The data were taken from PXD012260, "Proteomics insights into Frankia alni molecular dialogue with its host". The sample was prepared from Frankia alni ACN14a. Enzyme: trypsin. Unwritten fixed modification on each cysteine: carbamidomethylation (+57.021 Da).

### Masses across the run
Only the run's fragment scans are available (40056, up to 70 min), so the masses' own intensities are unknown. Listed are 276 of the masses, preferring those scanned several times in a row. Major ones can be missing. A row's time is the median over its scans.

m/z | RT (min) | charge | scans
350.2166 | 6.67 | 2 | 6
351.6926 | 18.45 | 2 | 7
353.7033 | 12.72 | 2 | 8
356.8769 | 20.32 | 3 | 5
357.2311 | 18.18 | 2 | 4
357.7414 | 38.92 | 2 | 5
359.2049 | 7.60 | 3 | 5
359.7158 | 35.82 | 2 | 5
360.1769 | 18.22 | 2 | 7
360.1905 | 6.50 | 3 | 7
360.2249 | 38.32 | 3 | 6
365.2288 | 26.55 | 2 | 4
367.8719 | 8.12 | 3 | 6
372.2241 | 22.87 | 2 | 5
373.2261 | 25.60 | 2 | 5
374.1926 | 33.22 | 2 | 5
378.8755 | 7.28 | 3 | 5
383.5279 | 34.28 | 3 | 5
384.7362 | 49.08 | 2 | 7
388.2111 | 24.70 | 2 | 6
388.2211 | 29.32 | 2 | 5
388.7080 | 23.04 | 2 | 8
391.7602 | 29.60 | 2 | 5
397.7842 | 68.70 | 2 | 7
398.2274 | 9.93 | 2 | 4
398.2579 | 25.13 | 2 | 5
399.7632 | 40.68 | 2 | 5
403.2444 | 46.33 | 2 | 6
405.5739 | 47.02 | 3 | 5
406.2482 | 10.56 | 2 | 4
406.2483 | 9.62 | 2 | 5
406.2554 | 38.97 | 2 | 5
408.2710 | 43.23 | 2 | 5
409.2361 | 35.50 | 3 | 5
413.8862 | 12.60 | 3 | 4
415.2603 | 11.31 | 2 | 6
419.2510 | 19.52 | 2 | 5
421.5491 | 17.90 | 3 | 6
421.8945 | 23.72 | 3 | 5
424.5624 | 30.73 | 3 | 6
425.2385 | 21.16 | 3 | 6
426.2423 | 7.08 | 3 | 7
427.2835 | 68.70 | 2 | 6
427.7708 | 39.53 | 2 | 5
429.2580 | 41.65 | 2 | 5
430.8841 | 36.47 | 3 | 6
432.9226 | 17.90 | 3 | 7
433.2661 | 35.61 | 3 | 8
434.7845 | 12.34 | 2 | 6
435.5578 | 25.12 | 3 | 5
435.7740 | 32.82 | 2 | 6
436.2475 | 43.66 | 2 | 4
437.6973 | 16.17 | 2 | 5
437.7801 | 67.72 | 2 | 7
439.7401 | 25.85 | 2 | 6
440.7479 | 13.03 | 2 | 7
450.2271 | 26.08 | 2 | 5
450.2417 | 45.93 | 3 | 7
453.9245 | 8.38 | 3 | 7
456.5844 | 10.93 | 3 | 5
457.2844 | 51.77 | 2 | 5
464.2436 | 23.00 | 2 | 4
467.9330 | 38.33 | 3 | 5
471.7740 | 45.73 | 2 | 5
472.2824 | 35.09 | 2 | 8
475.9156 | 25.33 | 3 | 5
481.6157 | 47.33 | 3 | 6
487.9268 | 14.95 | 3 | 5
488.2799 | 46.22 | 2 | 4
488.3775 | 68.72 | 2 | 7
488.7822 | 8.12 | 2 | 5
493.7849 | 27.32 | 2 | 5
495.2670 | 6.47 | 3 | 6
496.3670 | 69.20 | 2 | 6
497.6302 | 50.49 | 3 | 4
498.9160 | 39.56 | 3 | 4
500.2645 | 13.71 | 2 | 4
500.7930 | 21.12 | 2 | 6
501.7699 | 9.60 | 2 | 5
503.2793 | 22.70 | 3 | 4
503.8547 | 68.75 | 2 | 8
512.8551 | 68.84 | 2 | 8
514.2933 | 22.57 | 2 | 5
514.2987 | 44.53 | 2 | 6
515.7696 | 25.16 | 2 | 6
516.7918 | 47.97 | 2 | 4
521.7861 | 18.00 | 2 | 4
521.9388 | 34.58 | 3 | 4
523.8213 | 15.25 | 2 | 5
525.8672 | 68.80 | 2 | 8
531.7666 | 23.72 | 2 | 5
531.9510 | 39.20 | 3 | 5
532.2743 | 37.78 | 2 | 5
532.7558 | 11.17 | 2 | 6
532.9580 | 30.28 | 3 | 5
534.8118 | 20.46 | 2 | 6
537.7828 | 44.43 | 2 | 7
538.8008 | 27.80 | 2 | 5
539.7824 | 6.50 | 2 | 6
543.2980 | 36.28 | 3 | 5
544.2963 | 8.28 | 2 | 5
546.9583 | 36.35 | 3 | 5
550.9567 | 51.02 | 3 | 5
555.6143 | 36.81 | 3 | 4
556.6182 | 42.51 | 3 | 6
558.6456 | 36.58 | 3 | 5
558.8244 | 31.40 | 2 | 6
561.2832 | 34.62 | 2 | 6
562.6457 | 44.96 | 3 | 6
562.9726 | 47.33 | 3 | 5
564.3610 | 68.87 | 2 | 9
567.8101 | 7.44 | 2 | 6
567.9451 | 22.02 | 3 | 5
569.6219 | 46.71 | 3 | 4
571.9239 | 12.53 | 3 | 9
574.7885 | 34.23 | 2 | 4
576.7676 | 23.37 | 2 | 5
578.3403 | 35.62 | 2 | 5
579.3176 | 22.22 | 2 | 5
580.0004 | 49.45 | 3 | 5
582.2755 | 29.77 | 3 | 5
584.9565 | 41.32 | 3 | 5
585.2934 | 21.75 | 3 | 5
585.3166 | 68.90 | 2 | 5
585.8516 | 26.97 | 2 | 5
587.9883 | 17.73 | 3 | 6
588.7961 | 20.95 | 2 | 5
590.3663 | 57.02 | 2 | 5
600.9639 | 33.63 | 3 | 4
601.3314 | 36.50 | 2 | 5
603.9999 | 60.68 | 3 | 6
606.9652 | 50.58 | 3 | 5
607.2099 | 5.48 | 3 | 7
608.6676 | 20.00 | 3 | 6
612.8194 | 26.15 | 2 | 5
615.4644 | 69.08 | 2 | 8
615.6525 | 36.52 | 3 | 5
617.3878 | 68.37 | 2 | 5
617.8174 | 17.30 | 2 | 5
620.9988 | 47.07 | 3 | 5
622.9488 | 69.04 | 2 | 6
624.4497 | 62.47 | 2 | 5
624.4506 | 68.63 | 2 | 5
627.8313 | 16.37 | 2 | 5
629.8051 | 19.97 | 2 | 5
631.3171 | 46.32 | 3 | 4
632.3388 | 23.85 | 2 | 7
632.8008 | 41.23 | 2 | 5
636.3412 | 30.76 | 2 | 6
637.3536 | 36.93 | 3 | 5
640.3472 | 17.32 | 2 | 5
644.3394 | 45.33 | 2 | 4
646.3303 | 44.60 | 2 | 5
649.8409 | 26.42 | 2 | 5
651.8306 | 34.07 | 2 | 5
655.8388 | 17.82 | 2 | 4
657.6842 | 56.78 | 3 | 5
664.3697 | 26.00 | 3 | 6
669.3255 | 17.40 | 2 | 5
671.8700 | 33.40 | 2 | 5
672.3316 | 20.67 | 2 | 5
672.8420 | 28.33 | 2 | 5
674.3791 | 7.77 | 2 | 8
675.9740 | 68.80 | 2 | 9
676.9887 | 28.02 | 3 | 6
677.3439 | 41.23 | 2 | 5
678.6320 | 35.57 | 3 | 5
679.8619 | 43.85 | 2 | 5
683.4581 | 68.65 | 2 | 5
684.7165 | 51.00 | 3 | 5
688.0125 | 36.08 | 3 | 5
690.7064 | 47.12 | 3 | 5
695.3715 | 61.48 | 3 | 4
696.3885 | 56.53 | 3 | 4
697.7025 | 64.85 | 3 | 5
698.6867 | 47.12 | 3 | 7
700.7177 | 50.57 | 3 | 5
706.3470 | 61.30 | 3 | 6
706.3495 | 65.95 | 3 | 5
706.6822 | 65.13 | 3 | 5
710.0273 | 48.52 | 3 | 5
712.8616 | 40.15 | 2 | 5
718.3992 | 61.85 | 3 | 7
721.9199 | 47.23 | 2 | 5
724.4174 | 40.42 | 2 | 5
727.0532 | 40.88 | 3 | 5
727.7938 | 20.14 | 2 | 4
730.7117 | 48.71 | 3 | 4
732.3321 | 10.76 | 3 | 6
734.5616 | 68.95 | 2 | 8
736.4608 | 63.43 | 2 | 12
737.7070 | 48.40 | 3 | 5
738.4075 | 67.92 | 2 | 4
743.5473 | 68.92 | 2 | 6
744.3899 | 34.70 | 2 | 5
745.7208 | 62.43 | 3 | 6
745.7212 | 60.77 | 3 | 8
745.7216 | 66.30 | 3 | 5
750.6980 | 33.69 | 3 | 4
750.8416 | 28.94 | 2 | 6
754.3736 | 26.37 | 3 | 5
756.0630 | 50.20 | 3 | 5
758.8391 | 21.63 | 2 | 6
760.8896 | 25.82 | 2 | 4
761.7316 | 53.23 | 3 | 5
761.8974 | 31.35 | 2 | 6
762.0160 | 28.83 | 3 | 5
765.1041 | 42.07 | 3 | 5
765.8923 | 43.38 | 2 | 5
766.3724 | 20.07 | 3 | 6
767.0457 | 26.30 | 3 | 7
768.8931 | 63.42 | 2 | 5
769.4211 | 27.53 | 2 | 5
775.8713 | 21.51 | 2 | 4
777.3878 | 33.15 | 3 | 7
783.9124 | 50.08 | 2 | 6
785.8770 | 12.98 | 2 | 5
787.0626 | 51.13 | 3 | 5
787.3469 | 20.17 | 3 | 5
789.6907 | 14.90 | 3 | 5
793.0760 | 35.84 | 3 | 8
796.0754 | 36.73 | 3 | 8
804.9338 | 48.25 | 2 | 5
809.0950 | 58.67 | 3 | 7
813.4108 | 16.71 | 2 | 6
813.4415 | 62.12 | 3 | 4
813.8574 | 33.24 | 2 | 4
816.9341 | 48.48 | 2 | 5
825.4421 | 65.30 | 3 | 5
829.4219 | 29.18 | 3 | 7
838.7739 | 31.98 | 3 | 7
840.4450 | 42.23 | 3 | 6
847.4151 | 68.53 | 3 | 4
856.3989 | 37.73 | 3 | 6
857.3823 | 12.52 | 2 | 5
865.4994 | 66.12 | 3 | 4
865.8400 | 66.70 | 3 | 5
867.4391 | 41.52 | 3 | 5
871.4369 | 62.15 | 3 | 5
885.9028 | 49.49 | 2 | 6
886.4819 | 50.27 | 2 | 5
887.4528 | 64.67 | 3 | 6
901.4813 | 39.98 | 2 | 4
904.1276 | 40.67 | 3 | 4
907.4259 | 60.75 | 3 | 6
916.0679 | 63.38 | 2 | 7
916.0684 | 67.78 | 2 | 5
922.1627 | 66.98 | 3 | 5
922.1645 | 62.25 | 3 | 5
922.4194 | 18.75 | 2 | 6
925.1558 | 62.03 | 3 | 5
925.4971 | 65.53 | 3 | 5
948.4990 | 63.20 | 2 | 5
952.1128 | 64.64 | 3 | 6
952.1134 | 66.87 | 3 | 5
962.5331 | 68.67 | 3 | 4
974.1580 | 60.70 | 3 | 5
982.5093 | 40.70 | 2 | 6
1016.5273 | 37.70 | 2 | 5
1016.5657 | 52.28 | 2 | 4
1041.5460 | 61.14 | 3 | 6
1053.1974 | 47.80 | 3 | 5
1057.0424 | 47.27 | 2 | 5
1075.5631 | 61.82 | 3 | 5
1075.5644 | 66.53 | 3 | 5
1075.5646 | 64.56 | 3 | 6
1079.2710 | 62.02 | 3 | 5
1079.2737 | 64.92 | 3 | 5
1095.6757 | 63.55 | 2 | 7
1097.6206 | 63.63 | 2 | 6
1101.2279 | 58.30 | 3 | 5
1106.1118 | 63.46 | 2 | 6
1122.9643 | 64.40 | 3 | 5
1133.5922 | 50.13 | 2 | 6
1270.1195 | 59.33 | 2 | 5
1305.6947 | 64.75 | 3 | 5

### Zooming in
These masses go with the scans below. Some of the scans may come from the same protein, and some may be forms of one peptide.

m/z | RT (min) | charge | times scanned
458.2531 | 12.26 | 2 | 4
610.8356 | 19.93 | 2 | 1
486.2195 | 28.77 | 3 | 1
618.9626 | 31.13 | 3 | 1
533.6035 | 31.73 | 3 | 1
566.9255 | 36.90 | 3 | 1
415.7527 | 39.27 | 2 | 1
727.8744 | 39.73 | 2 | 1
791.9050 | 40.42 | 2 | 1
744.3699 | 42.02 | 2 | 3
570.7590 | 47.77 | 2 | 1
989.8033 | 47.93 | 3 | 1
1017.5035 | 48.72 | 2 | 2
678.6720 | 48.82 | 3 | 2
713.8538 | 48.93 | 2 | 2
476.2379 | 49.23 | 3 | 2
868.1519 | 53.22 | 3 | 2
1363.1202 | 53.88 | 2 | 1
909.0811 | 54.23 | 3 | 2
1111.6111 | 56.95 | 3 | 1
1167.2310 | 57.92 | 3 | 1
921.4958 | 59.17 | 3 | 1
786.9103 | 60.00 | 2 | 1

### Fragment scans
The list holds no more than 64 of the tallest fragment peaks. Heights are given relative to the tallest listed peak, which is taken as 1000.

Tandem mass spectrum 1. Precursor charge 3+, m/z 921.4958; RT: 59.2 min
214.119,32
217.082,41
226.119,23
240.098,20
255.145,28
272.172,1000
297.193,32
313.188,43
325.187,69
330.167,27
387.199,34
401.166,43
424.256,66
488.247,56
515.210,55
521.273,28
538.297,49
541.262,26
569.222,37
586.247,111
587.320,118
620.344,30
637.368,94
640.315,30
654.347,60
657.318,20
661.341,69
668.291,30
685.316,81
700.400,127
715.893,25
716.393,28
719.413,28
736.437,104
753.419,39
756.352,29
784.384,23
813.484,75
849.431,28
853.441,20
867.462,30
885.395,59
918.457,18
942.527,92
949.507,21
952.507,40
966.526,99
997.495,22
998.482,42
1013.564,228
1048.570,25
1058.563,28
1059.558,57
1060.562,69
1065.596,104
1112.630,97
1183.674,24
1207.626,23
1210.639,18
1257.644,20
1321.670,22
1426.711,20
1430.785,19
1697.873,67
Fragment matches: y(2)+ = 272.172, y(9)+ = 1013.564, y(6)+ = 700.400, y(5)+ = 587.320, int(PTSDNA) = 586.247, b(11)+ = 1065.596, b(10)+ = 966.526, y(10)+ = 1112.630, y(8)+ = 942.527, y(7)+ = 813.484, int(PAGV) = 325.187, y(16)+ = 1697.873, int(PAGVV) = 424.256, b(7)+ = 654.347, y(4)+ = 488.247, int(PTSDN) = 515.210, int(PAGVVN) = 538.297, int(VVN) = 313.188, int(PTSD) = 401.166, b(2)+ = 217.082, b(8)+ = 753.419, y(3)+ = 387.199, int(VN) = 214.119, b(9)+ = 867.462, y(2)-NH3+ = 255.145, b(3)+ = 330.167, b(11)-NH3+ = 1048.570, y(11)+ = 1183.674, int(PAG) = 226.119, b(10)-NH3+ = 949.507
Leading candidate: TDIPAGVVNVVPTSDNAVAELLVTDPR, probability 0.90
Protein: Aldehyde dehydrogenase (FRAAL0315, Q0RTV7)

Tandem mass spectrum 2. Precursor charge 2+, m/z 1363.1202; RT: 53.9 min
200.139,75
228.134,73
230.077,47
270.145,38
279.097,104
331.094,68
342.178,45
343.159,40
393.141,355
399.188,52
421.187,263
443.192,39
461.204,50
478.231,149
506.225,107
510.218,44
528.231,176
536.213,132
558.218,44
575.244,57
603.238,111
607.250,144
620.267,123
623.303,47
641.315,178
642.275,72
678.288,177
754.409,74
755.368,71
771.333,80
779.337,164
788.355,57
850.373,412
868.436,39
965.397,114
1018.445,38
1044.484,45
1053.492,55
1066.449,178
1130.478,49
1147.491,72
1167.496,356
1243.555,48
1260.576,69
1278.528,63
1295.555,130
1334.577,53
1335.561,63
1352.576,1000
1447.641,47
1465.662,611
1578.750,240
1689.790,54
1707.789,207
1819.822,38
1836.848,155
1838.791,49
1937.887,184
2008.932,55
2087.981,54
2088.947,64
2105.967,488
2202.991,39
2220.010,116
Fragment matches: y(13)+ = 1352.576, y(14)+ = 1465.662, y(20)+ = 2105.967, y(8)+ = 850.373, y(11)+ = 1167.496, b(3)+ = 393.141, y(3)+ = 421.187, y(15)+ = 1578.750, y(16)+ = 1707.789, y(18)+ = 1937.887, int(PATEEI) = 641.315, y(10)+ = 1066.449, y(6)+ = 678.288, int(PATEE) = 528.231, y(7)+ = 779.337, a(4)+ = 478.231, y(5)+ = 607.250, y(4)+ = 536.213, y(12)+ = 1295.555, b(5)+ = 620.267, y(21)+ = 2220.010, y(9)+ = 965.397, b(5)-NH3+ = 603.238, b(4)+ = 506.225, b(2)+ = 279.097, b(7)-NH3+ = 771.333, int(NI-CO) = 200.139, int(NI) = 228.134, b(10)+ = 1147.491, b(11)+ = 1260.576, y(20)-NH3+ = 2088.947, y(13)-NH3+ = 1335.561, y(12)-NH3+ = 1278.528, b(7)+ = 788.355, y(20)++ = 1053.492, y(19)+ = 2008.932, y(16)-H2O+ = 1689.790, y(13)-H2O+ = 1334.577, int(PATE) = 399.188, b(11)-NH3+ = 1243.555, int(DN) = 230.077, y(14)-H2O+ = 1447.641, int(NIN) = 342.178, y(20)-H2O++ = 1044.484, int(DNI) = 343.159, y(21)-NH3+ = 2202.991, int(PAT) = 270.145, b(9)+ = 1018.445
Leading candidate: YDNINPATEEILGQTTDATAADMDR, probability 0.99
Protein: Aldehyde dehydrogenase (FRAAL0315, Q0RTV7)

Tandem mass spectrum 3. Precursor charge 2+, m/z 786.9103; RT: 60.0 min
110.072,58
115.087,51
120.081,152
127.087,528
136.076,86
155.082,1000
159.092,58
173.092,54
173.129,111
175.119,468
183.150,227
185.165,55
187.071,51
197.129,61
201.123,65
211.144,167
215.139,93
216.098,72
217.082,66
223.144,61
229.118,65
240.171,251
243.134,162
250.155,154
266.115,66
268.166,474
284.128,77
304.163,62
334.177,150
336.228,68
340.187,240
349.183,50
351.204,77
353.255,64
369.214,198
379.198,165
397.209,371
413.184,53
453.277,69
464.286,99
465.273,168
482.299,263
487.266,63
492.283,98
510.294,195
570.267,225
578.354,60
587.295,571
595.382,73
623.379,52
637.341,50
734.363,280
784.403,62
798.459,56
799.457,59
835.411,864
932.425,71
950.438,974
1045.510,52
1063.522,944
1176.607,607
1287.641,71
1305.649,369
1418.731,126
Fragment matches: b(2)+ = 155.082, y(7)+ = 950.438, y(8)+ = 1063.522, y(6)+ = 835.411, y(9)+ = 1176.607, y(4)+ = 587.295, a(2)+ = 127.087, b(3)+ = 268.166, y(1)+ = 175.119, b(4)+ = 397.209, y(10)+ = 1305.649, y(5)+ = 734.363, a(5)+ = 482.299, a(3)+ = 240.171, int(PLE) = 340.187, int(PL-CO) = 183.150, y(4)-NH3+ = 570.267, a(4)+ = 369.214, b(5)+ = 510.294, int(PL) = 211.144, b(4)-H2O+ = 379.198, int(LE) = 243.134, b(3)-H2O+ = 250.155, F immonium = 120.081, y(11)+ = 1418.731, b(5)-H2O+ = 492.283, int(LE-CO) = 215.139, a(6)+ = 595.382, y(7)-H2O+ = 932.425, y(10)-H2O+ = 1287.641, int(DT) = 217.082, int(ID-CO) = 201.123, int(ID) = 229.118, y(2)+ = 304.163, W immonium = 159.092, int(PWE) = 413.184, b(6)+ = 623.379, y(8)-H2O+ = 1045.510
Leading candidate: GPLELIDTFPWER, probability 0.99
Protein: Aldehyde dehydrogenase (FRAAL0315, Q0RTV7)

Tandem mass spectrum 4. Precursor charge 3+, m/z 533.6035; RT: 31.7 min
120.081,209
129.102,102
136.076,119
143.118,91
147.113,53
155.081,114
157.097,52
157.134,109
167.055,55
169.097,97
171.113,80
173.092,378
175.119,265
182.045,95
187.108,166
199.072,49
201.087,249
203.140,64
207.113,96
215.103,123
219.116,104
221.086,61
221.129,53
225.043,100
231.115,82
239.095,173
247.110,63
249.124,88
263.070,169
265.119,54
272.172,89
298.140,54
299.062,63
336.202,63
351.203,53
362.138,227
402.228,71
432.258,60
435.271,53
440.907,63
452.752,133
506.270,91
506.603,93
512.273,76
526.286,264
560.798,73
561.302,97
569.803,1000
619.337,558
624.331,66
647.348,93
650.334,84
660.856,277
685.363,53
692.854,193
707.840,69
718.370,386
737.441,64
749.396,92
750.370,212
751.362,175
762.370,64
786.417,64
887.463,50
Fragment matches: y(11)++ = 569.803, y(12)++ = 619.337, y(14)-CH4SO++ = 718.370, y(13)-CH4SO++ = 660.856, y(1)+ = 175.119, y(10)++ = 526.286, b(3)+ = 362.138, y(14)++ = 750.370, F immonium = 120.081, y(13)++ = 692.854, int(DM(ox)) = 263.070, a(2)+ = 187.108, y(9)++ = 452.752, b(2)+ = 215.103, int(M(ox)V-CO) = 219.116, y(11)-H2O++ 13C = 561.302, int(GI-CO) = 143.118, int(FT) = 249.124, int(FT-H2O) = 231.115, int(GI) = 171.113, p-CH4SO+++ = 512.273, y(11)-H2O++ = 560.798, y(8)++ = 402.228, y(8)-NH3+ = 786.417, int(M(ox)V) = 247.110, b(3)-CH4SO+ = 298.140, int(FT-CO) = 221.129, y(9)-NH3+ = 887.463
Leading candidate: VDM(ox)VSFTGSTGIGRR, probability 0.99
Protein: Aldehyde dehydrogenase (FRAAL0315, Q0RTV7)

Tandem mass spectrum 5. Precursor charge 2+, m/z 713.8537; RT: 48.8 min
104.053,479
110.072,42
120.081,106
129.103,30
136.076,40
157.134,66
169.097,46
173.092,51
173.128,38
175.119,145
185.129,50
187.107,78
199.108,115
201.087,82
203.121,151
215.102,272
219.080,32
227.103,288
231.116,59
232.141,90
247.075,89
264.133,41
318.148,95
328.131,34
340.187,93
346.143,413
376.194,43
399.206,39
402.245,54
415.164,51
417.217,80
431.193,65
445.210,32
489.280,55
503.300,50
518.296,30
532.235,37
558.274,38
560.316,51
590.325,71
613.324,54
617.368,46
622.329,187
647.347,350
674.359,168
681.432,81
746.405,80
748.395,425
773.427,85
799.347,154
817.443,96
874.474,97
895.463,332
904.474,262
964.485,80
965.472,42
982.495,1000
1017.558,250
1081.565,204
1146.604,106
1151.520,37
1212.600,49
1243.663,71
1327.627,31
Fragment matches: y(10)+ = 982.495, M immonium = 104.053, y(8)+ = 748.395, b(3)+ = 346.143, y(7)+ = 647.347, y(9)+ = 895.463, b(2)+ = 215.102, y(11)+ = 1081.565, int(MV-CO) = 203.121, y(1)+ = 175.119, F immonium = 120.081, a(3)+ = 318.148, y(2)+ = 232.141, int(DM) = 247.075, y(10)-H2O+ = 964.485, a(4)+ = 417.217, a(2)+ = 187.107, y(6)+ = 590.325, int(MV) = 231.116, y(4)+ = 402.245, y(12)+ = 1212.600, y(10)-NH3+ = 965.472, b(3)-H2O+ = 328.131, b(4)+ = 445.210, int(DM-CO) = 219.080, y(13)+ = 1327.627
Leading candidate: VDMVSFTGSTGIGR, probability 0.99
Protein: Aldehyde dehydrogenase (FRAAL0315, Q0RTV7)

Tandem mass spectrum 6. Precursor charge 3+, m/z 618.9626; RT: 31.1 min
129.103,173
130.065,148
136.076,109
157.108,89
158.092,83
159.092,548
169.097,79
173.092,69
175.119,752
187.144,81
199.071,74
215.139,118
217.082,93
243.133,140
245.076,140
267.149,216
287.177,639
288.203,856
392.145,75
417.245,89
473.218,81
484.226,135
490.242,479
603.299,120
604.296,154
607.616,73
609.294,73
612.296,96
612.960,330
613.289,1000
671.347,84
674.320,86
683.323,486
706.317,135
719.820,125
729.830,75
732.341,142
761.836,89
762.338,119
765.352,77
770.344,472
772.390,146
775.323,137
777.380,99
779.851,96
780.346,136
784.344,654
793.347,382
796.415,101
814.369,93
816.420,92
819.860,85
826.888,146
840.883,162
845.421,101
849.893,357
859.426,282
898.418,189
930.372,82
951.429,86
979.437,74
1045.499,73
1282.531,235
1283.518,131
Fragment matches: p-NH3+++ = 613.289, y(2)+ = 288.203, y(1)+ = 175.119, b(13)++ = 784.344, y(4)++ = 287.177, W immonium = 159.092, y(11)++ = 683.323, b(4)+ = 490.242, b(7)+ = 793.347, y(14)++ = 849.893, p-H2O+++ = 612.960, y(7)-NH3+ = 859.426, b(11)+ = 1282.531, b(14)++ = 840.883, y(6)-NH3+ = 772.390, int(DE) = 245.076, int(EL) = 243.133, b(6)+ = 706.317, b(12)++ = 719.820, int(EL-CO) = 215.139, int(ES) = 217.082, y(13)++ = 814.369, y(1)-H2O+ = 157.108, y(3)+ = 417.245, y(11)-H2O++ = 674.320, a(8)+ = 951.429, y(5)-NH3+ = 671.347, y(1)-NH3+ = 158.092, b(4)-NH3+ = 473.218, a(7)+ = 765.352, int(FDE) = 392.145, b(8)+ = 979.437, int(ES-H2O) = 199.071, y(8)-NH3+ = 1045.499
Leading candidate: RAFDESSWSTDRELR, probability 0.99
Protein: Aldehyde dehydrogenase (FRAAL0315, Q0RTV7)

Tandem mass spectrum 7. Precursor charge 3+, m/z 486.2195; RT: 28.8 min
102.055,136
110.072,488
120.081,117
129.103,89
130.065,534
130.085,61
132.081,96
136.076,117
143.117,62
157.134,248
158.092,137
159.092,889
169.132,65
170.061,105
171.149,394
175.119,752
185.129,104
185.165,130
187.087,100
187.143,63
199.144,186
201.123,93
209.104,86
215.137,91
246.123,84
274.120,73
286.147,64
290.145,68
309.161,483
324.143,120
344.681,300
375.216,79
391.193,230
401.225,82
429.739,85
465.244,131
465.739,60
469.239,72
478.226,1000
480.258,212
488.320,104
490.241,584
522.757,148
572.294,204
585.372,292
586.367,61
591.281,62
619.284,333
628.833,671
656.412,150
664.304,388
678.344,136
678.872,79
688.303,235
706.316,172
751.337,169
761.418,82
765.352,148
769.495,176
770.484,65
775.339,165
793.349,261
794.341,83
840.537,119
Against scan 6, the neutral mass is about 398.23 Da lighter. Recurring here: that scan's b(4)+, b(6)+, b(7)+ and y(1)+.
Fragment matches: y(4)+ = 478.226, W immonium = 159.092, y(1)+ = 175.119, b(4)+ = 490.241, y(5)+ = 664.304, b(5)+ = 619.284, b(7)+ = 793.349, b(6)-H2O+ = 688.303, y(3)+ = 391.193, b(6)+ = 706.316, y(6)+ = 751.337, b(7)-H2O+ = 775.339, a(7)+ = 765.352, y(1)-NH3+ = 158.092, E immonium = 102.055, y(5)-NH3++ = 324.143, F immonium = 120.081, int(SW-CO) = 246.123, b(3)+ = 375.216, int(SW) = 274.120, y(2)+ = 290.145
Leading candidate: RAFDESSWSTDR, probability 0.99
Protein: Aldehyde dehydrogenase (FRAAL0315, Q0RTV7)

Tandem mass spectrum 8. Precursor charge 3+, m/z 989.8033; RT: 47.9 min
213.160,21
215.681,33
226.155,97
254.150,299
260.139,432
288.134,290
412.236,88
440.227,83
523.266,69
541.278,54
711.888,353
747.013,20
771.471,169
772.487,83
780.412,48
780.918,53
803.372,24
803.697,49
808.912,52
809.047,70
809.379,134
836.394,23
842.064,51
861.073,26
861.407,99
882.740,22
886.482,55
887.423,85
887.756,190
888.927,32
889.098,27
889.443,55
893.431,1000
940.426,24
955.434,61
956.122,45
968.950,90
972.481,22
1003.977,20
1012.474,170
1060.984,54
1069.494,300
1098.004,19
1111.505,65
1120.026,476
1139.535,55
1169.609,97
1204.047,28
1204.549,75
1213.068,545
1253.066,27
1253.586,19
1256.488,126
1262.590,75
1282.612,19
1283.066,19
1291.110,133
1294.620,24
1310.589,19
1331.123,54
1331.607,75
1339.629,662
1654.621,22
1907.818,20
Fragment matches: y(24)++ = 1339.629, y(21)++ = 1213.068, y(20)++ = 1120.026, a(2)+ = 260.139, y(13)++ = 711.888, y(19)++ = 1069.494, int(PGV) = 254.150, b(2)+ = 288.134, y(18)++ = 1012.474, y(7)+ = 771.471, y(23)++ = 1291.110, y(23)+++ 13C = 861.407, y(11)+ = 1169.609, y(17)++ = 968.950, int(WPGV) = 440.227, y(21)-NH3++ = 1204.549, b(24)++ = 1331.607, y(22)++ = 1262.590, b(5)-H2O+ = 523.266, y(20)-NH3++ = 1111.505, y(8)+ = 886.482, y(24)-NH3++ = 1331.123, b(5)+ = 541.278, y(19)-NH3++ = 1060.984, y(14)++ 13C = 780.918, y(14)++ = 780.412, y(16)++ = 888.927, y(21)-H2O++ = 1204.047, y(23)+++ = 861.073, y(18)-NH3++ = 1003.977, y(22)-H2O++ = 1253.586, y(23)-NH3++ = 1282.612
Leading candidate: TWPGVWTNSCCGHPRPGEDIALAVER selected as M+2, probability 0.99
Protein: Isopentenyl-diphosphate Delta-isomerase (idi, Q0RBQ7)

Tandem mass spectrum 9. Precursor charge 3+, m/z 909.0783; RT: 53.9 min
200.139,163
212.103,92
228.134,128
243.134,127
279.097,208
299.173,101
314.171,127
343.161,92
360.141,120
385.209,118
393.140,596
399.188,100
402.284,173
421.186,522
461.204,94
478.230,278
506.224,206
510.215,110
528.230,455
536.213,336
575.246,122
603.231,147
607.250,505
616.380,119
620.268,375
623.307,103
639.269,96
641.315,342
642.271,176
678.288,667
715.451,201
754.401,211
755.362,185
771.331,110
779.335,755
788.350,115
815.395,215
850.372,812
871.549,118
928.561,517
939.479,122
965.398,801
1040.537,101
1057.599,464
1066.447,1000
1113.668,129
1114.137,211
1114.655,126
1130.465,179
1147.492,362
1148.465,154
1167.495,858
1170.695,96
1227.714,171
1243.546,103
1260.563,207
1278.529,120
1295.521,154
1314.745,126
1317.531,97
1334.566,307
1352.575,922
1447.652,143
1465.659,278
The same neutral mass as scan 2, at another charge and at about the same time. The peaks in common include scan 2's y(6)+, y(7)+, y(8)+, y(9)+, y(10)+, y(11)+, y(13)+ and y(14)+.
Fragment matches: y(10)+ = 1066.447, y(13)+ = 1352.575, y(11)+ = 1167.495, y(8)+ = 850.372, y(9)+ = 965.398, y(7)+ = 779.335, y(6)+ = 678.288, b(3)+ = 393.140, y(3)+ = 421.186, y(5)+ = 607.250, int(PATEE) = 528.230, b(5)+ = 620.268, b(10)+ = 1147.492, int(PATEEI) = 641.315, y(4)+ = 536.213, y(13)-H2O+ = 1334.566, a(4)+ = 478.230, y(14)+ = 1465.659, b(2)+ = 279.097, b(11)+ = 1260.563, b(4)+ = 506.224, b(10)-NH3+ = 1130.465, int(NI-CO) = 200.139, y(14)-H2O+ = 1447.652, int(NI) = 228.134, int(EI) = 243.134, y(11)-H2O++ = 575.246, int(TEE) = 360.141, y(12)-NH3+ = 1278.529, b(7)+ = 788.350, b(7)-NH3+ = 771.331, b(11)-NH3+ = 1243.546, int(LGQ) = 299.173, int(PATE) = 399.188, y(12)-H2O++ = 639.269, int(DNI) = 343.161, int(NP) = 212.103
Leading candidate: YDNINPATEEILGQTTDATAADMDR, probability 0.99
Protein: Aldehyde dehydrogenase (FRAAL0315, Q0RTV7)
Probable second peptide in the scan: LALEAPIKQIAFNSGLEGGVVVDKVR (3+, m/z 908.52): y(3)+ = 402.284, y(5)+ = 616.380, y(9)+ = 928.561, y(10)+ = 1057.599, y(13)+ = 1314.745

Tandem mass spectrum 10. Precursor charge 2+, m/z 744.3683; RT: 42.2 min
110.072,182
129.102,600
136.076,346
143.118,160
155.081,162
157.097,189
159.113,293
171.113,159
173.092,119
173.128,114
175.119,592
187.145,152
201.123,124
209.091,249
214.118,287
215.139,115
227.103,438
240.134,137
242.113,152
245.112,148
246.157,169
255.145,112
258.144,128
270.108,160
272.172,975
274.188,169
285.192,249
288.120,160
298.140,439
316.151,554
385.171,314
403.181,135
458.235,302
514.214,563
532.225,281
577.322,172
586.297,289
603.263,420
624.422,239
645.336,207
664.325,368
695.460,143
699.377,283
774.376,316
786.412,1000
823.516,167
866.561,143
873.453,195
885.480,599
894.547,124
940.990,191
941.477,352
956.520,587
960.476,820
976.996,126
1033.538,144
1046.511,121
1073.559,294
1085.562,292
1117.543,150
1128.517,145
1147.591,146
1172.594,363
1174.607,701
Fragment matches: y(7)+ = 786.412, y(2)+ = 272.172, y(8)+ = 885.480, y(1)+ = 175.119, y(9)+ = 956.520, b(5)-H2O+ = 514.214, b(3)+ = 316.151, b(3)-H2O+ = 298.140, b(2)-H2O+ = 227.103, b(6)+ = 603.263, y(13)-NH3++ = 664.325, y(11)+ = 1172.594, b(4)-H2O+ = 385.171, y(4)+ = 458.235, y(10)+ = 1085.562, y(5)+ = 586.297, y(6)+ = 699.377, b(5)+ = 532.225, int(TA-H2O) = 155.081, int(AV-CO) = 143.118, int(ASE-H2O) = 270.108, int(ASE) = 288.120, int(AV) = 171.113, b(2)+ = 245.112, int(AVS-H2O) = 240.134, b(4)+ = 403.181, int(AVS) = 258.144, int(SL) = 201.123, int(TA) = 173.092, int(SL-CO) = 173.128, y(2)-NH3+ = 255.145
Leading candidate: (ac)-TTASEAVSLQGEPR, probability 0.99
Protein: Aldehyde dehydrogenase (FRAAL0315, Q0RTV7)

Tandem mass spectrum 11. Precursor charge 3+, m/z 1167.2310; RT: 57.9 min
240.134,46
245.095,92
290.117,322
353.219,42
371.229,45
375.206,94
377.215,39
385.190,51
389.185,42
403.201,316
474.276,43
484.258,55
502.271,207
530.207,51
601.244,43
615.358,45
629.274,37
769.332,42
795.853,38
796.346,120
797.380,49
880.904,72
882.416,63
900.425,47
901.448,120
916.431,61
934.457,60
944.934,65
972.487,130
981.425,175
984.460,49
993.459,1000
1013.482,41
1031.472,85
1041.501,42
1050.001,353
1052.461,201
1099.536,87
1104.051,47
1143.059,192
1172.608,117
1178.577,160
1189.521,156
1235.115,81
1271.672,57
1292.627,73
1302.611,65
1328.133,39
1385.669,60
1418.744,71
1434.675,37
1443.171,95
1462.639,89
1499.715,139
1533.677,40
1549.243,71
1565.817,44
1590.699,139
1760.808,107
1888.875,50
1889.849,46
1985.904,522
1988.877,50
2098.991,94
Fragment matches: y(20)++ = 993.459, y(20)+ = 1985.904, y(21)++ = 1050.001, b(3)+ = 290.117, b(4)+ = 403.201, b(5)+ = 502.271, y(10)+ = 1052.461, y(23)++ = 1143.059, y(9)+ = 981.425, y(24)++ = 1178.577, y(11)+ = 1189.521, y(15)+ = 1590.699, y(30)++ = 1499.715, y(7)+ = 796.346, y(17)+ = 1760.808, y(29)++ = 1443.171, y(21)+ = 2098.991, a(4)+ = 375.206, y(13)+ = 1462.639, y(22)++ = 1099.536, b(10)+ = 1031.472, y(25)++ = 1235.115, y(26)++ = 1292.627, y(17)++ = 880.904, y(31)++ = 1549.243, y(19)++ = 944.934, y(28)++ = 1385.669, b(5)-H2O+ = 484.258, b(4)-H2O+ = 385.190, y(19)+ = 1888.875, y(20)-H2O++ = 984.460, b(6)+ = 615.358, int(LASV) = 371.229, a(5)+ = 474.276, y(14)+ = 1533.677, y(3)+ = 377.215, y(27)++ = 1328.133, y(15)++ = 795.853
Leading candidate: SAMIVLDDADLASVLPGAGLGACLHAGQGCAMTTR, probability 0.99
Protein: Aldehyde dehydrogenase (FRAAL0315, Q0RTV7)

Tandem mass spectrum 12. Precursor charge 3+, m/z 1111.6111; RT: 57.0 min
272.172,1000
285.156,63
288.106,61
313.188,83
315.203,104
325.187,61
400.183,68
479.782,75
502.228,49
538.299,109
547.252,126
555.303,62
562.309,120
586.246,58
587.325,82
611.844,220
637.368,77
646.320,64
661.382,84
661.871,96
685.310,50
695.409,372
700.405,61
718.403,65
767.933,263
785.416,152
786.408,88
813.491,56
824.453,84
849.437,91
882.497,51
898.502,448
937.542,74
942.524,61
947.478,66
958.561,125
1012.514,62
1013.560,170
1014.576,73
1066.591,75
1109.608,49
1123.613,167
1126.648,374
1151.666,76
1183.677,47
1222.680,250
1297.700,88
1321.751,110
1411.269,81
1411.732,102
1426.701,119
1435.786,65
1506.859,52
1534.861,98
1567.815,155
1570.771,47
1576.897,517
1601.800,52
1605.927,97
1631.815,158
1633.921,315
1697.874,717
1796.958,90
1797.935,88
Fragment matches: y(2)+ = 272.172, y(16)+ = 1697.874, b(8)+ = 898.502, b(16)+ = 1633.921, b(15)++ = 767.933, b(12)+ = 1222.680, b(12)++ = 611.844, y(9)+ = 1013.560, b(11)+ = 1123.613, b(7)+ = 785.416, b(11)++ = 562.309, b(13)+ = 1321.751, int(PAGVVN) = 538.299, b(15)+ = 1534.861, a(16)+ = 1605.927, y(16)++ = 849.437, y(17)+ = 1796.958, y(12)+ = 1297.700, b(13)++ = 661.382, int(VVN) = 313.188, y(5)+ = 587.325, b(10)+ = 1066.591, int(DNAV) = 400.183, b(14)++ = 718.403, b(14)+ = 1435.786, y(5)-H2O++ = 285.156, y(6)+ = 700.405, int(PAGV) = 325.187, y(8)+ = 942.524, int(PTSDNA) = 586.246, y(7)+ = 813.491, a(15)+ = 1506.859, int(ERTD) = 502.228, y(11)+ = 1183.677
Leading candidate: IVAERTDIPAGVVNVVPTSDNAVAELLVTDPR selected as M+2, probability 0.99
Protein: Aldehyde dehydrogenase (FRAAL0315, Q0RTV7)

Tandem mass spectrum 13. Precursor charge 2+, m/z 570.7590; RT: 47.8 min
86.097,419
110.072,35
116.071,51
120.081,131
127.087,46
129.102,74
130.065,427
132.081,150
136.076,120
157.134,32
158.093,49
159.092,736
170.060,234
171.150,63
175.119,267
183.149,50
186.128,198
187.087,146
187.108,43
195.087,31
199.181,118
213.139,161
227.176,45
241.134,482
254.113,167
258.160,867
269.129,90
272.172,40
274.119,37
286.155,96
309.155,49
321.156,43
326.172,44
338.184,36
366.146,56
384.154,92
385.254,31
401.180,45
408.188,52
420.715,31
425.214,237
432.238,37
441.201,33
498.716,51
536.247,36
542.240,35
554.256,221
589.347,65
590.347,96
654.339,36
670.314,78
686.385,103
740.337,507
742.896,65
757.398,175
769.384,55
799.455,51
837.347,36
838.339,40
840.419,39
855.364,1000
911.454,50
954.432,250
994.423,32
Fragment matches: y(6)+ = 855.364, a(2)+ = 258.160, W immonium = 159.092, y(5)+ = 740.337, y(1)+ = 175.119, y(7)+ = 954.432, y(3)+ = 425.214, y(4)+ = 554.256, Y immonium = 136.076, b(2)+ = 286.155, y(3)-NH3+ = 408.188, y(1)-NH3+ = 158.093, b(3)+ = 401.180, y(2)-NH3+ = 321.156, y(6)-NH3+ = 838.339, y(6)-H2O+ = 837.347, y(2)+ = 338.184, y(4)-H2O+ = 536.247
Leading candidate: WVDWESYR, probability 0.99
Protein: Isopentenyl-diphosphate Delta-isomerase (idi, Q0RBQ7)
Probable second peptide in the scan: RPSAEEVAALDSVLPR (3+, m/z 570.64): y(2)+ = 272.172, y(3)+ = 385.254, b(6)+ = 670.314, y(6)+ = 686.385, b(7)+ = 769.384, b(8)+ = 840.419, b(9)+ = 911.454

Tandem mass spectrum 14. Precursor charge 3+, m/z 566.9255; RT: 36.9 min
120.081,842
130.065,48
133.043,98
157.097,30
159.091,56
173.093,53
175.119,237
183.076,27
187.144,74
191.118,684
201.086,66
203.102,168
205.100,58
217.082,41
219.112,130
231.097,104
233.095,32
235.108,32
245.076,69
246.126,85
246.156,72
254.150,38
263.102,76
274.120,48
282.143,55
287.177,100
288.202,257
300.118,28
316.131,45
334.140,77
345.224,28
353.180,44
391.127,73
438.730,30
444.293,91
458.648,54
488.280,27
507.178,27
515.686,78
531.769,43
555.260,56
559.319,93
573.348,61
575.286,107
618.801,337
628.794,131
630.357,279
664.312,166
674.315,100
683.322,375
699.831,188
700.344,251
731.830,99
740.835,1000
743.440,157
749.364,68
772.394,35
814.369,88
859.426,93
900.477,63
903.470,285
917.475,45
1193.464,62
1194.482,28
Relative to scan 6, this peptide measures about 156.11 Da lighter. Recurring here: scan 6's y(1)+, y(2)+, y(4)++, y(11)++ and y(13)++.
Fragment matches: y(12)++ = 740.835, F immonium = 120.081, a(2)+ = 191.118, y(11)++ = 683.322, y(10)++ = 618.801, y(2)+ = 288.202, y(1)+ = 175.119, b(2)+ = 219.112, y(9)++ = 575.286, y(4)++ = 287.177, y(11)-H2O++ = 674.315, y(12)-H2O++ = 731.830, y(7)-NH3+ = 859.426, y(13)++ = 814.369, b(3)+ = 334.140, int(FD) = 263.102, int(DE) = 245.076, y(4)+ = 573.348, W immonium = 159.091, int(SW) = 274.120, b(3)-H2O+ = 316.131, y(8)++ = 531.769, int(ES) = 217.082, y(6)-NH3+ = 772.394, int(FD-CO) = 235.108, y(7)++ = 438.730
Leading candidate: AFDESSWSTDRELR, probability 0.90
Protein: Aldehyde dehydrogenase (FRAAL0315, Q0RTV7)
Probable second peptide in the scan: TECLADVVAR (2+, m/z 567.28): b(2)+ = 231.097, y(2)+ = 246.156, y(3)+ = 345.224, b(3)+ = 391.127, y(4)+ = 444.293, y(5)+ = 559.319, y(6)+ = 630.357, y(7)+ = 743.440, y(8)+ = 903.470

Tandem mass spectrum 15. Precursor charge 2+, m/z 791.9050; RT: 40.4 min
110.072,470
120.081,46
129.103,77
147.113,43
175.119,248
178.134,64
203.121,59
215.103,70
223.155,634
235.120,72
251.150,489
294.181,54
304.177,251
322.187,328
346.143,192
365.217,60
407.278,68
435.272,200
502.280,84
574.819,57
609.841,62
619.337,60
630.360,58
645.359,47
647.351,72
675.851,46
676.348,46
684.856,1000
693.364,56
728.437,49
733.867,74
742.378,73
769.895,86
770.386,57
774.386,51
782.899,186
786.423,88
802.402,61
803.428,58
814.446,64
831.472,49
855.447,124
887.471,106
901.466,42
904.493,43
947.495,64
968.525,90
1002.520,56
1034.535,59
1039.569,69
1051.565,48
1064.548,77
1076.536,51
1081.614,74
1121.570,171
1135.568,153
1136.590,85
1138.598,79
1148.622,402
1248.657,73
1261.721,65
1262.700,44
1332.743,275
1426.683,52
Compared with scan 4, this peptide measures about 15.99 Da lighter. Recurring here: that scan's b(2)+, y(1)+ and y(12)++. Moved by the same mass, divided by the ion's charge: scan 4's b(3)+ to 346.143, y(13)++ to 684.856, y(14)++ to 742.378.
Fragment matches: y(13)++ = 684.856, y(1)+ = 175.119, b(3)+ = 346.143, p-H2O++ = 782.899, y(11)-NH3+ = 1121.570, y(9)-NH3+ = 887.471, y(8)-NH3+ = 786.423, y(11)+ = 1138.598, y(14)++ = 742.378, b(2)+ = 215.103, y(12)++ = 619.337, y(10)-NH3+ = 1034.535, y(10)+ = 1051.565, F immonium = 120.081, y(13)-NH3++ = 676.348, y(13)-H2O++ = 675.851, y(9)+ = 904.493
Leading candidate: VDMVSFTGSTGIGRR, probability 0.99
Protein: Aldehyde dehydrogenase (FRAAL0315, Q0RTV7)
Probable second peptide in the scan: HIALPAHDLLHAFK (2+, m/z 791.95): y(1)+ = 147.113, b(2)+ = 251.150, y(2)+ = 294.181, b(3)+ = 322.187, y(3)+ = 365.217, b(4)+ = 435.272, y(4)+ = 502.280, b(8)+ = 855.447, b(10)+ = 1081.614, y(10)+ = 1148.622, y(12)+ = 1332.743

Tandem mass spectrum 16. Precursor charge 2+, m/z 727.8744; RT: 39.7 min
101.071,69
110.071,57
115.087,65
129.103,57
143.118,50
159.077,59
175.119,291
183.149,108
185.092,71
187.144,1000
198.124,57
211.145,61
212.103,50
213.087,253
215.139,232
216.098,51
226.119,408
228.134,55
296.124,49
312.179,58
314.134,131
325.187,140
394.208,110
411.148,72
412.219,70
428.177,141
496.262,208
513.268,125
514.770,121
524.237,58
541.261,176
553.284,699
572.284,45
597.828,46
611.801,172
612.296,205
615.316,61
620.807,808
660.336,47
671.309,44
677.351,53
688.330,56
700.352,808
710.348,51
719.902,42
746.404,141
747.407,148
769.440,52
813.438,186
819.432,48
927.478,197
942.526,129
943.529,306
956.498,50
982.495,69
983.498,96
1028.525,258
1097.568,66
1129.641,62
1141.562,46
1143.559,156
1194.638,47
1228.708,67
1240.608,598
Fragment matches: a(2)+ = 187.144, y(6)+ = 700.352, y(11)++ = 620.807, y(5)+ = 553.284, y(11)+ = 1240.608, y(1)+ = 175.119, y(9)+ = 1028.525, int(PD) = 213.087, b(2)+ = 215.139, y(4)+ = 496.262, y(11)-NH3++ = 612.296, y(8)+ = 927.478, y(7)+ = 813.438, int(PDTNL) = 541.261, y(11)-H2O++ = 611.801, b(11)+ = 1143.559, int(PDTN) = 428.177, int(PDT) = 314.134, y(9)++ = 514.770, int(LP-CO) = 183.149, int(PS) = 185.092, int(LP) = 211.145, y(2)+ = 312.179, H immonium = 110.071, int(PDTNLF) = 688.330, int(NL) = 228.134, y(12)++ = 677.351, int(TN) = 216.098, int(PDT-H2O) = 296.124, y(10)++ = 572.284
Leading candidate: TLPDTNLFGPSHR, probability 0.99
Protein: Aldehyde dehydrogenase (FRAAL0315, Q0RTV7)

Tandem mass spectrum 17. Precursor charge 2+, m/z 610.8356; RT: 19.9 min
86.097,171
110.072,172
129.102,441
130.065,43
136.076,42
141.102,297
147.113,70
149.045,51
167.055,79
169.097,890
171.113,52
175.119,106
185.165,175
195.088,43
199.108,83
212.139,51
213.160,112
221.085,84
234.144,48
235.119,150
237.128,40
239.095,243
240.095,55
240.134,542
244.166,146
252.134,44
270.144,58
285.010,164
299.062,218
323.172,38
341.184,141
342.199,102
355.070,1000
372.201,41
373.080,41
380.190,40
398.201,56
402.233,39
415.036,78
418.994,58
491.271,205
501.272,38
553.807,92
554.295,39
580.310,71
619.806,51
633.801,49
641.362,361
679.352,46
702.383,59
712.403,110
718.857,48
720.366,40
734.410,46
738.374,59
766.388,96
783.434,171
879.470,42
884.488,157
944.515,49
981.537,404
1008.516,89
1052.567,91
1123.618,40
Fragment matches: b(2)+ = 169.097, b(3)+ = 240.134, y(1)-H2O+ = 129.102, y(11)+ = 981.537, y(7)+ = 641.362, a(2)+ = 141.102, y(11)++ = 491.271, y(9)+ = 783.434, y(10)+ = 884.488, y(2)+ = 244.166, int(AAPT) = 341.184, y(8)+ = 712.403, y(12)+ = 1052.567, int(PT) = 199.108, b(7)+ = 580.310, y(1)+ = 147.113, int(APT) = 270.144, int(PAASA) = 398.201, int(PT-CO) = 171.113, a(3)+ = 212.139, int(APT-H2O) = 252.134, y(13)+ = 1123.618, y(4)+ = 402.233
Leading candidate: PAAPTAAPAASAPK, probability 0.90

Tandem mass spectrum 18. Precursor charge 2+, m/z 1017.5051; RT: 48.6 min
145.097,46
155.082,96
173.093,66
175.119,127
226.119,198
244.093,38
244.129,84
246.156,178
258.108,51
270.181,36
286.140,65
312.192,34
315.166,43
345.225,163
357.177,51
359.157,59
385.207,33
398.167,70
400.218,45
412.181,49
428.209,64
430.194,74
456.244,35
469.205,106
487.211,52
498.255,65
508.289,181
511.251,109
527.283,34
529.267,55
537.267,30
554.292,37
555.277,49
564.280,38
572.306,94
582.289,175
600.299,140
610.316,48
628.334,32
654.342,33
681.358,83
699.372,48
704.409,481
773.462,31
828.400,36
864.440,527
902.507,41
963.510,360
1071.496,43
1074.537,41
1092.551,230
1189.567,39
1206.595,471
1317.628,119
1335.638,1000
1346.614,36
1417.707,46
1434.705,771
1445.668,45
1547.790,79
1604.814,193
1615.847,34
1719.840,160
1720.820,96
Fragment matches: y(11)+ = 1335.638, y(12)+ = 1434.705, y(7)+ = 864.440, y(6)+ = 704.409, y(10)+ = 1206.595, y(8)+ = 963.510, y(9)+ = 1092.551, b(3)-H2O+ = 226.119, y(14)+ = 1604.814, y(4)+ = 508.289, y(2)+ = 246.156, b(7)-H2O+ = 582.289, y(3)+ = 345.225, y(15)+ = 1719.840, b(7)+ = 600.299, y(1)+ = 175.119, y(11)-H2O+ = 1317.628, b(6)-H2O+ = 469.205, b(2)-H2O+ = 155.082, a(7)+ = 572.306, b(3)+ = 244.129, b(8)-H2O+ = 681.358, y(13)+ = 1547.790, b(5)+ = 430.194, b(2)+ = 173.093, int(DGL) = 286.140, int(TAAD) = 359.157, b(6)+ = 487.211, int(AAD) = 258.108, int(ADGL) = 357.177, b(5)-H2O+ = 412.181, b(8)+ = 699.372, a(2)+ = 145.097, b(4)+ = 315.166, b(11)+ = 1071.496, y(9)-H2O+ = 1074.537, y(10)-NH3+ = 1189.567, int(EN) = 244.093, int(GLV) = 270.181, int(LVEN) = 456.244, int(DGLV) = 385.207
Leading candidate: ATAADGLVENEVCPVYVAR, probability 0.99
Protein: Isopentenyl-diphosphate Delta-isomerase (idi, Q0RBQ7)

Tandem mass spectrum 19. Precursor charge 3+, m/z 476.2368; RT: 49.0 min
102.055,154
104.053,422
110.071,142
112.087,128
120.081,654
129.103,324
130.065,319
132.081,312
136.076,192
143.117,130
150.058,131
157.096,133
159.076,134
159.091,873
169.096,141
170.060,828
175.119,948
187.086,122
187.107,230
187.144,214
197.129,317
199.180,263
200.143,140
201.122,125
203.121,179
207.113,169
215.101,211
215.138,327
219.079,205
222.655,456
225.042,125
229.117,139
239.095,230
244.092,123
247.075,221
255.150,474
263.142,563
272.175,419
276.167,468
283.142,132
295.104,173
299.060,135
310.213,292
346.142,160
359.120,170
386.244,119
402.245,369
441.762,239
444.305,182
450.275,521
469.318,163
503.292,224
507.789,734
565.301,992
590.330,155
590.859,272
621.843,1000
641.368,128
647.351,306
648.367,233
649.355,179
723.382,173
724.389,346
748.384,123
Same neutral mass as scan 5, at another charge and at about the same time. Recurring here: scan 5's b(2)+, b(3)+, y(1)+, y(4)+, y(6)+, y(7)+ and y(8)+.
Fragment matches: y(1)+ = 175.119, F immonium = 120.081, M immonium = 104.053, y(4)+ = 402.245, y(7)+ = 647.351, a(2)+ = 187.107, y(5)+ = 503.292, b(2)+ = 215.101, b(3)+ = 346.142, y(6)+ = 590.330, R-NH3 immonium = 112.087, y(8)+ = 748.384
Leading candidate: VDMVSFTGSTGIGR, probability 0.99
Protein: Aldehyde dehydrogenase (FRAAL0315, Q0RTV7)

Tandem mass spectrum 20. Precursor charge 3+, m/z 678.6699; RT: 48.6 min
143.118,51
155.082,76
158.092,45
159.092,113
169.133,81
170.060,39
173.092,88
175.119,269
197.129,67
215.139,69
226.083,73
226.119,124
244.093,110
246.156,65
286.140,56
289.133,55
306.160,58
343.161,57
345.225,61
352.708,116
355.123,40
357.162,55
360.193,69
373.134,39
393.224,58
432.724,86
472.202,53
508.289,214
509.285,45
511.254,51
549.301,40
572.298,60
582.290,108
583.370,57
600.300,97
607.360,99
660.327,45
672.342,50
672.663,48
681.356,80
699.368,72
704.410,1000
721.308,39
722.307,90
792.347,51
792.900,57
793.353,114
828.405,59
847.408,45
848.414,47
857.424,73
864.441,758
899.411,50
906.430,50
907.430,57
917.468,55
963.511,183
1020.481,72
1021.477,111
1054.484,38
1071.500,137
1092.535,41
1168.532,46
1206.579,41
Same neutral mass as scan 18, at another charge and at about the same time. Recurring here: scan 18's b(11)+, y(1)+, y(2)+, y(3)+, y(4)+, y(6)+, y(7)+ and y(8)+.
Fragment matches: y(6)+ = 704.410, y(7)+ = 864.441, y(1)+ = 175.119, y(4)+ = 508.289, y(8)+ = 963.511, b(11)+ = 1071.500, b(3)-H2O+ = 226.119, y(6)++ = 352.708, int(EN) = 244.093, b(7)-H2O+ = 582.290, y(5)+ = 607.360, b(7)+ = 600.300, b(2)+ = 173.092, y(7)++ = 432.724, int(PV-CO) = 169.133, b(8)-H2O+ = 681.356, b(2)-H2O+ = 155.082, int(EN-H2O) = 226.083, b(8)+ = 699.368, int(PVY) = 360.193, int(PV) = 197.129, y(2)+ = 246.156, y(3)+ = 345.225, b(9)+ = 828.405, int(VEN) = 343.161, int(DGL) = 286.140, int(VCP) = 357.162, int(VENE) = 472.202, p-H2O+++ = 672.663, y(7)-NH3+ 13C = 848.414, y(1)-NH3+ = 158.092, y(7)-NH3+ = 847.408, int(ENE-H2O) = 355.123, int(ENE) = 373.134
Leading candidate: ATAADGLVENEVCPVYVAR, probability 0.99
Protein: Isopentenyl-diphosphate Delta-isomerase (idi, Q0RBQ7)

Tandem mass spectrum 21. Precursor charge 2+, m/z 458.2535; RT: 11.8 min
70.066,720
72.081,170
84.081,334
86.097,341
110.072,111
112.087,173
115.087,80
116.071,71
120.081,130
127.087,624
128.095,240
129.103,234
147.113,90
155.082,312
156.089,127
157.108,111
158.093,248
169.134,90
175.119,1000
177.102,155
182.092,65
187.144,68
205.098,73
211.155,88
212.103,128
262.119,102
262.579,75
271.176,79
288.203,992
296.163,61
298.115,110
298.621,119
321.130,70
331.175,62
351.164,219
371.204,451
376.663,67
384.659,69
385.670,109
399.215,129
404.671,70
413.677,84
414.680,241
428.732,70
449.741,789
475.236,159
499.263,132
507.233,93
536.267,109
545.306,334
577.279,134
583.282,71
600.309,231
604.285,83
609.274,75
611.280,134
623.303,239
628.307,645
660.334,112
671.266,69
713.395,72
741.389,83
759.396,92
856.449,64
Fragment matches: y(1)+ = 175.119, y(2)+ = 288.203, p-NH3++ = 449.741, b(5)+ = 628.307, b(3)+ = 371.204, L/I immonium = 86.097, y(4)+ = 545.306, y(1)-NH3+ = 158.093, a(5)+ = 600.309, R-NH3 immonium = 112.087, V immonium = 72.081, b(5)-NH3+ = 611.280, b(4)+ = 499.263, y(5)+ = 660.334, y(1)-H2O+ = 157.108, y(6)+ = 759.396, b(6)+ = 741.389, y(2)-NH3+ = 271.176, a(6)+ = 713.395
Leading candidate: RVDQELR, probability 0.99
Protein: Isopentenyl-diphosphate Delta-isomerase (idi, Q0RBQ7)

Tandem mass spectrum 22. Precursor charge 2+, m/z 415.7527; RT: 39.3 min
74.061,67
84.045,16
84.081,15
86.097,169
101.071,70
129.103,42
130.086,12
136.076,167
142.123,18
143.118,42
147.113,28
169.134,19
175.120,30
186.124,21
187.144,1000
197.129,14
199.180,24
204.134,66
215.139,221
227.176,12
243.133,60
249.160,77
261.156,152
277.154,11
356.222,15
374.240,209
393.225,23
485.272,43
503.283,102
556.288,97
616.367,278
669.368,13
Fragment matches: a(2)+ = 187.144, y(6)+ = 616.367, b(2)+ = 215.139, y(4)+ = 374.240, L/I immonium = 86.097, y(3)+ = 261.156, y(5)+ = 503.283, a(1)+ = 74.061, y(2)+ = 204.134, int(LE) = 243.133, y(5)-H2O+ = 485.272, y(1)-H2O+ = 129.103, y(1)+ = 147.113, int(LL-CO) = 199.180, y(2)-H2O+ = 186.124, E-H2O immonium = 84.045, K-NH3 immonium = 84.081, y(7)-H2O++ = 356.222, b(2)-H2O+ = 197.129, y(1)-NH3+ = 130.086, int(LL) = 227.176
Leading candidate: TLLELGGK, probability 0.99
Protein: Aldehyde dehydrogenase (FRAAL0315, Q0RTV7)

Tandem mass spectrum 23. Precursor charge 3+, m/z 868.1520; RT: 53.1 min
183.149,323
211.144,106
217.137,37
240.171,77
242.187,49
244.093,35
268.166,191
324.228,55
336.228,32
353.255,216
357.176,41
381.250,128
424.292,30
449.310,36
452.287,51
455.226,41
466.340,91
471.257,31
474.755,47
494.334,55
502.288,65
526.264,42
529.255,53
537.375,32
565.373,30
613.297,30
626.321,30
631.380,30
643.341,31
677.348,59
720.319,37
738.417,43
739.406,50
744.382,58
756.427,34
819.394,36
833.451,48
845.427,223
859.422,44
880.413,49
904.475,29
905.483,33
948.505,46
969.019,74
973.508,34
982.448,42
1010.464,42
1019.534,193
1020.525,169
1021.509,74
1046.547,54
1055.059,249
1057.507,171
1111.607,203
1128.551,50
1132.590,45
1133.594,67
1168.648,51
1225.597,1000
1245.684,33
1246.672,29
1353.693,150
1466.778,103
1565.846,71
Fragment matches: y(11)+ = 1225.597, int(PI-CO) = 183.149, y(20)++ = 1055.059, y(7)+ = 845.427, a(4)+ = 353.255, y(21)++ = 1111.607, y(19)++ = 1019.534, b(3)+ = 268.166, y(9)+ = 1057.507, y(12)+ = 1353.693, b(4)+ = 381.250, int(PI) = 211.144, y(13)+ = 1466.778, a(5)+ = 466.340, a(3)+ = 240.171, y(18)++ = 969.019, y(14)+ = 1565.846, y(12)++ = 677.348, y(6)+ = 744.382, int(PIL) = 324.228, b(5)+ = 494.334, y(20)-NH3++ = 1046.547, y(9)++ = 529.255, y(10)+ = 1128.551, int(LK) = 242.187, a(6)+ = 537.375, b(6)+ = 565.373, y(11)++ = 613.297
Leading candidate: LGPILATGNTVVLKPAPDTPWNATR, probability 0.98
Protein: Aldehyde dehydrogenase (FRAAL0315, Q0RTV7)

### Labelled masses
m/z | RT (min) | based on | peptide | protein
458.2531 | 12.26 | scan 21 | RVDQELR | idi
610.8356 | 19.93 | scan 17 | PAAPTAAPAASAPK | -
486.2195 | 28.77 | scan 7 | RAFDESSWSTDR | Aldehyde dehydrogenase (Q0RTV7)
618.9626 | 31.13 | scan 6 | RAFDESSWSTDRELR | Aldehyde dehydrogenase (Q0RTV7)
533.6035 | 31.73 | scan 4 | VDM(ox)VSFTGSTGIGRR | Aldehyde dehydrogenase (Q0RTV7)
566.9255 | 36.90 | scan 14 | AFDESSWSTDRELR | Aldehyde dehydrogenase (Q0RTV7)
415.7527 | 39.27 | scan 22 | TLLELGGK | Aldehyde dehydrogenase (Q0RTV7)
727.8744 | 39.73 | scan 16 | TLPDTNLFGPSHR | Aldehyde dehydrogenase (Q0RTV7)
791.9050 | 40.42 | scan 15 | VDMVSFTGSTGIGRR | Aldehyde dehydrogenase (Q0RTV7)
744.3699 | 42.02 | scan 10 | (ac)-TTASEAVSLQGEPR | Aldehyde dehydrogenase (Q0RTV7)
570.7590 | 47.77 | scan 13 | WVDWESYR | idi
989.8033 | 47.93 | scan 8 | TWPGVWTNSCCGHPRPGEDIALAVER selected as M+2 | idi
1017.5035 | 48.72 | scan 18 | ATAADGLVENEVCPVYVAR | idi
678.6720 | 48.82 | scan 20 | ATAADGLVENEVCPVYVAR | idi
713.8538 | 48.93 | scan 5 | VDMVSFTGSTGIGR | Aldehyde dehydrogenase (Q0RTV7)
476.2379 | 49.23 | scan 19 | VDMVSFTGSTGIGR | Aldehyde dehydrogenase (Q0RTV7)
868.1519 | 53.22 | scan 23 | LGPILATGNTVVLKPAPDTPWNATR | Aldehyde dehydrogenase (Q0RTV7)
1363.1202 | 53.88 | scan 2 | YDNINPATEEILGQTTDATAADMDR | Aldehyde dehydrogenase (Q0RTV7)
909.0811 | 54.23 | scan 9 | YDNINPATEEILGQTTDATAADMDR | Aldehyde dehydrogenase (Q0RTV7)
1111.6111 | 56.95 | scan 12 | IVAERTDIPAGVVNVVPTSDNAVAELLVTDPR selected as M+2 | Aldehyde dehydrogenase (Q0RTV7)
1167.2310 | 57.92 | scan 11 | SAMIVLDDADLASVLPGAGLGACLHAGQGCAMTTR | Aldehyde dehydrogenase (Q0RTV7)
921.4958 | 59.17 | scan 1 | TDIPAGVVNVVPTSDNAVAELLVTDPR | Aldehyde dehydrogenase (Q0RTV7)
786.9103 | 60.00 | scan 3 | GPLELIDTFPWER | Aldehyde dehydrogenase (Q0RTV7)

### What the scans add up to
- Scans 1, 2, 3, 4, 5, 6, 7, 9, 10, 11, 12, 14, 15, 16, 19, 22 and 23: 14 peptides of Aldehyde dehydrogenase (FRAAL0315, Q0RTV7). These scans cover residues 2-15, 31-55, 62-76, 124-149, 176-200, 204-250 and 262-304 of its 494 residues.
- Scans 8, 13, 18, 20 and 21: 4 peptides of Isopentenyl-diphosphate Delta-isomerase (idi, Q0RBQ7). These scans cover residues 67-99, 116-134 and 151-158 of its 194 residues.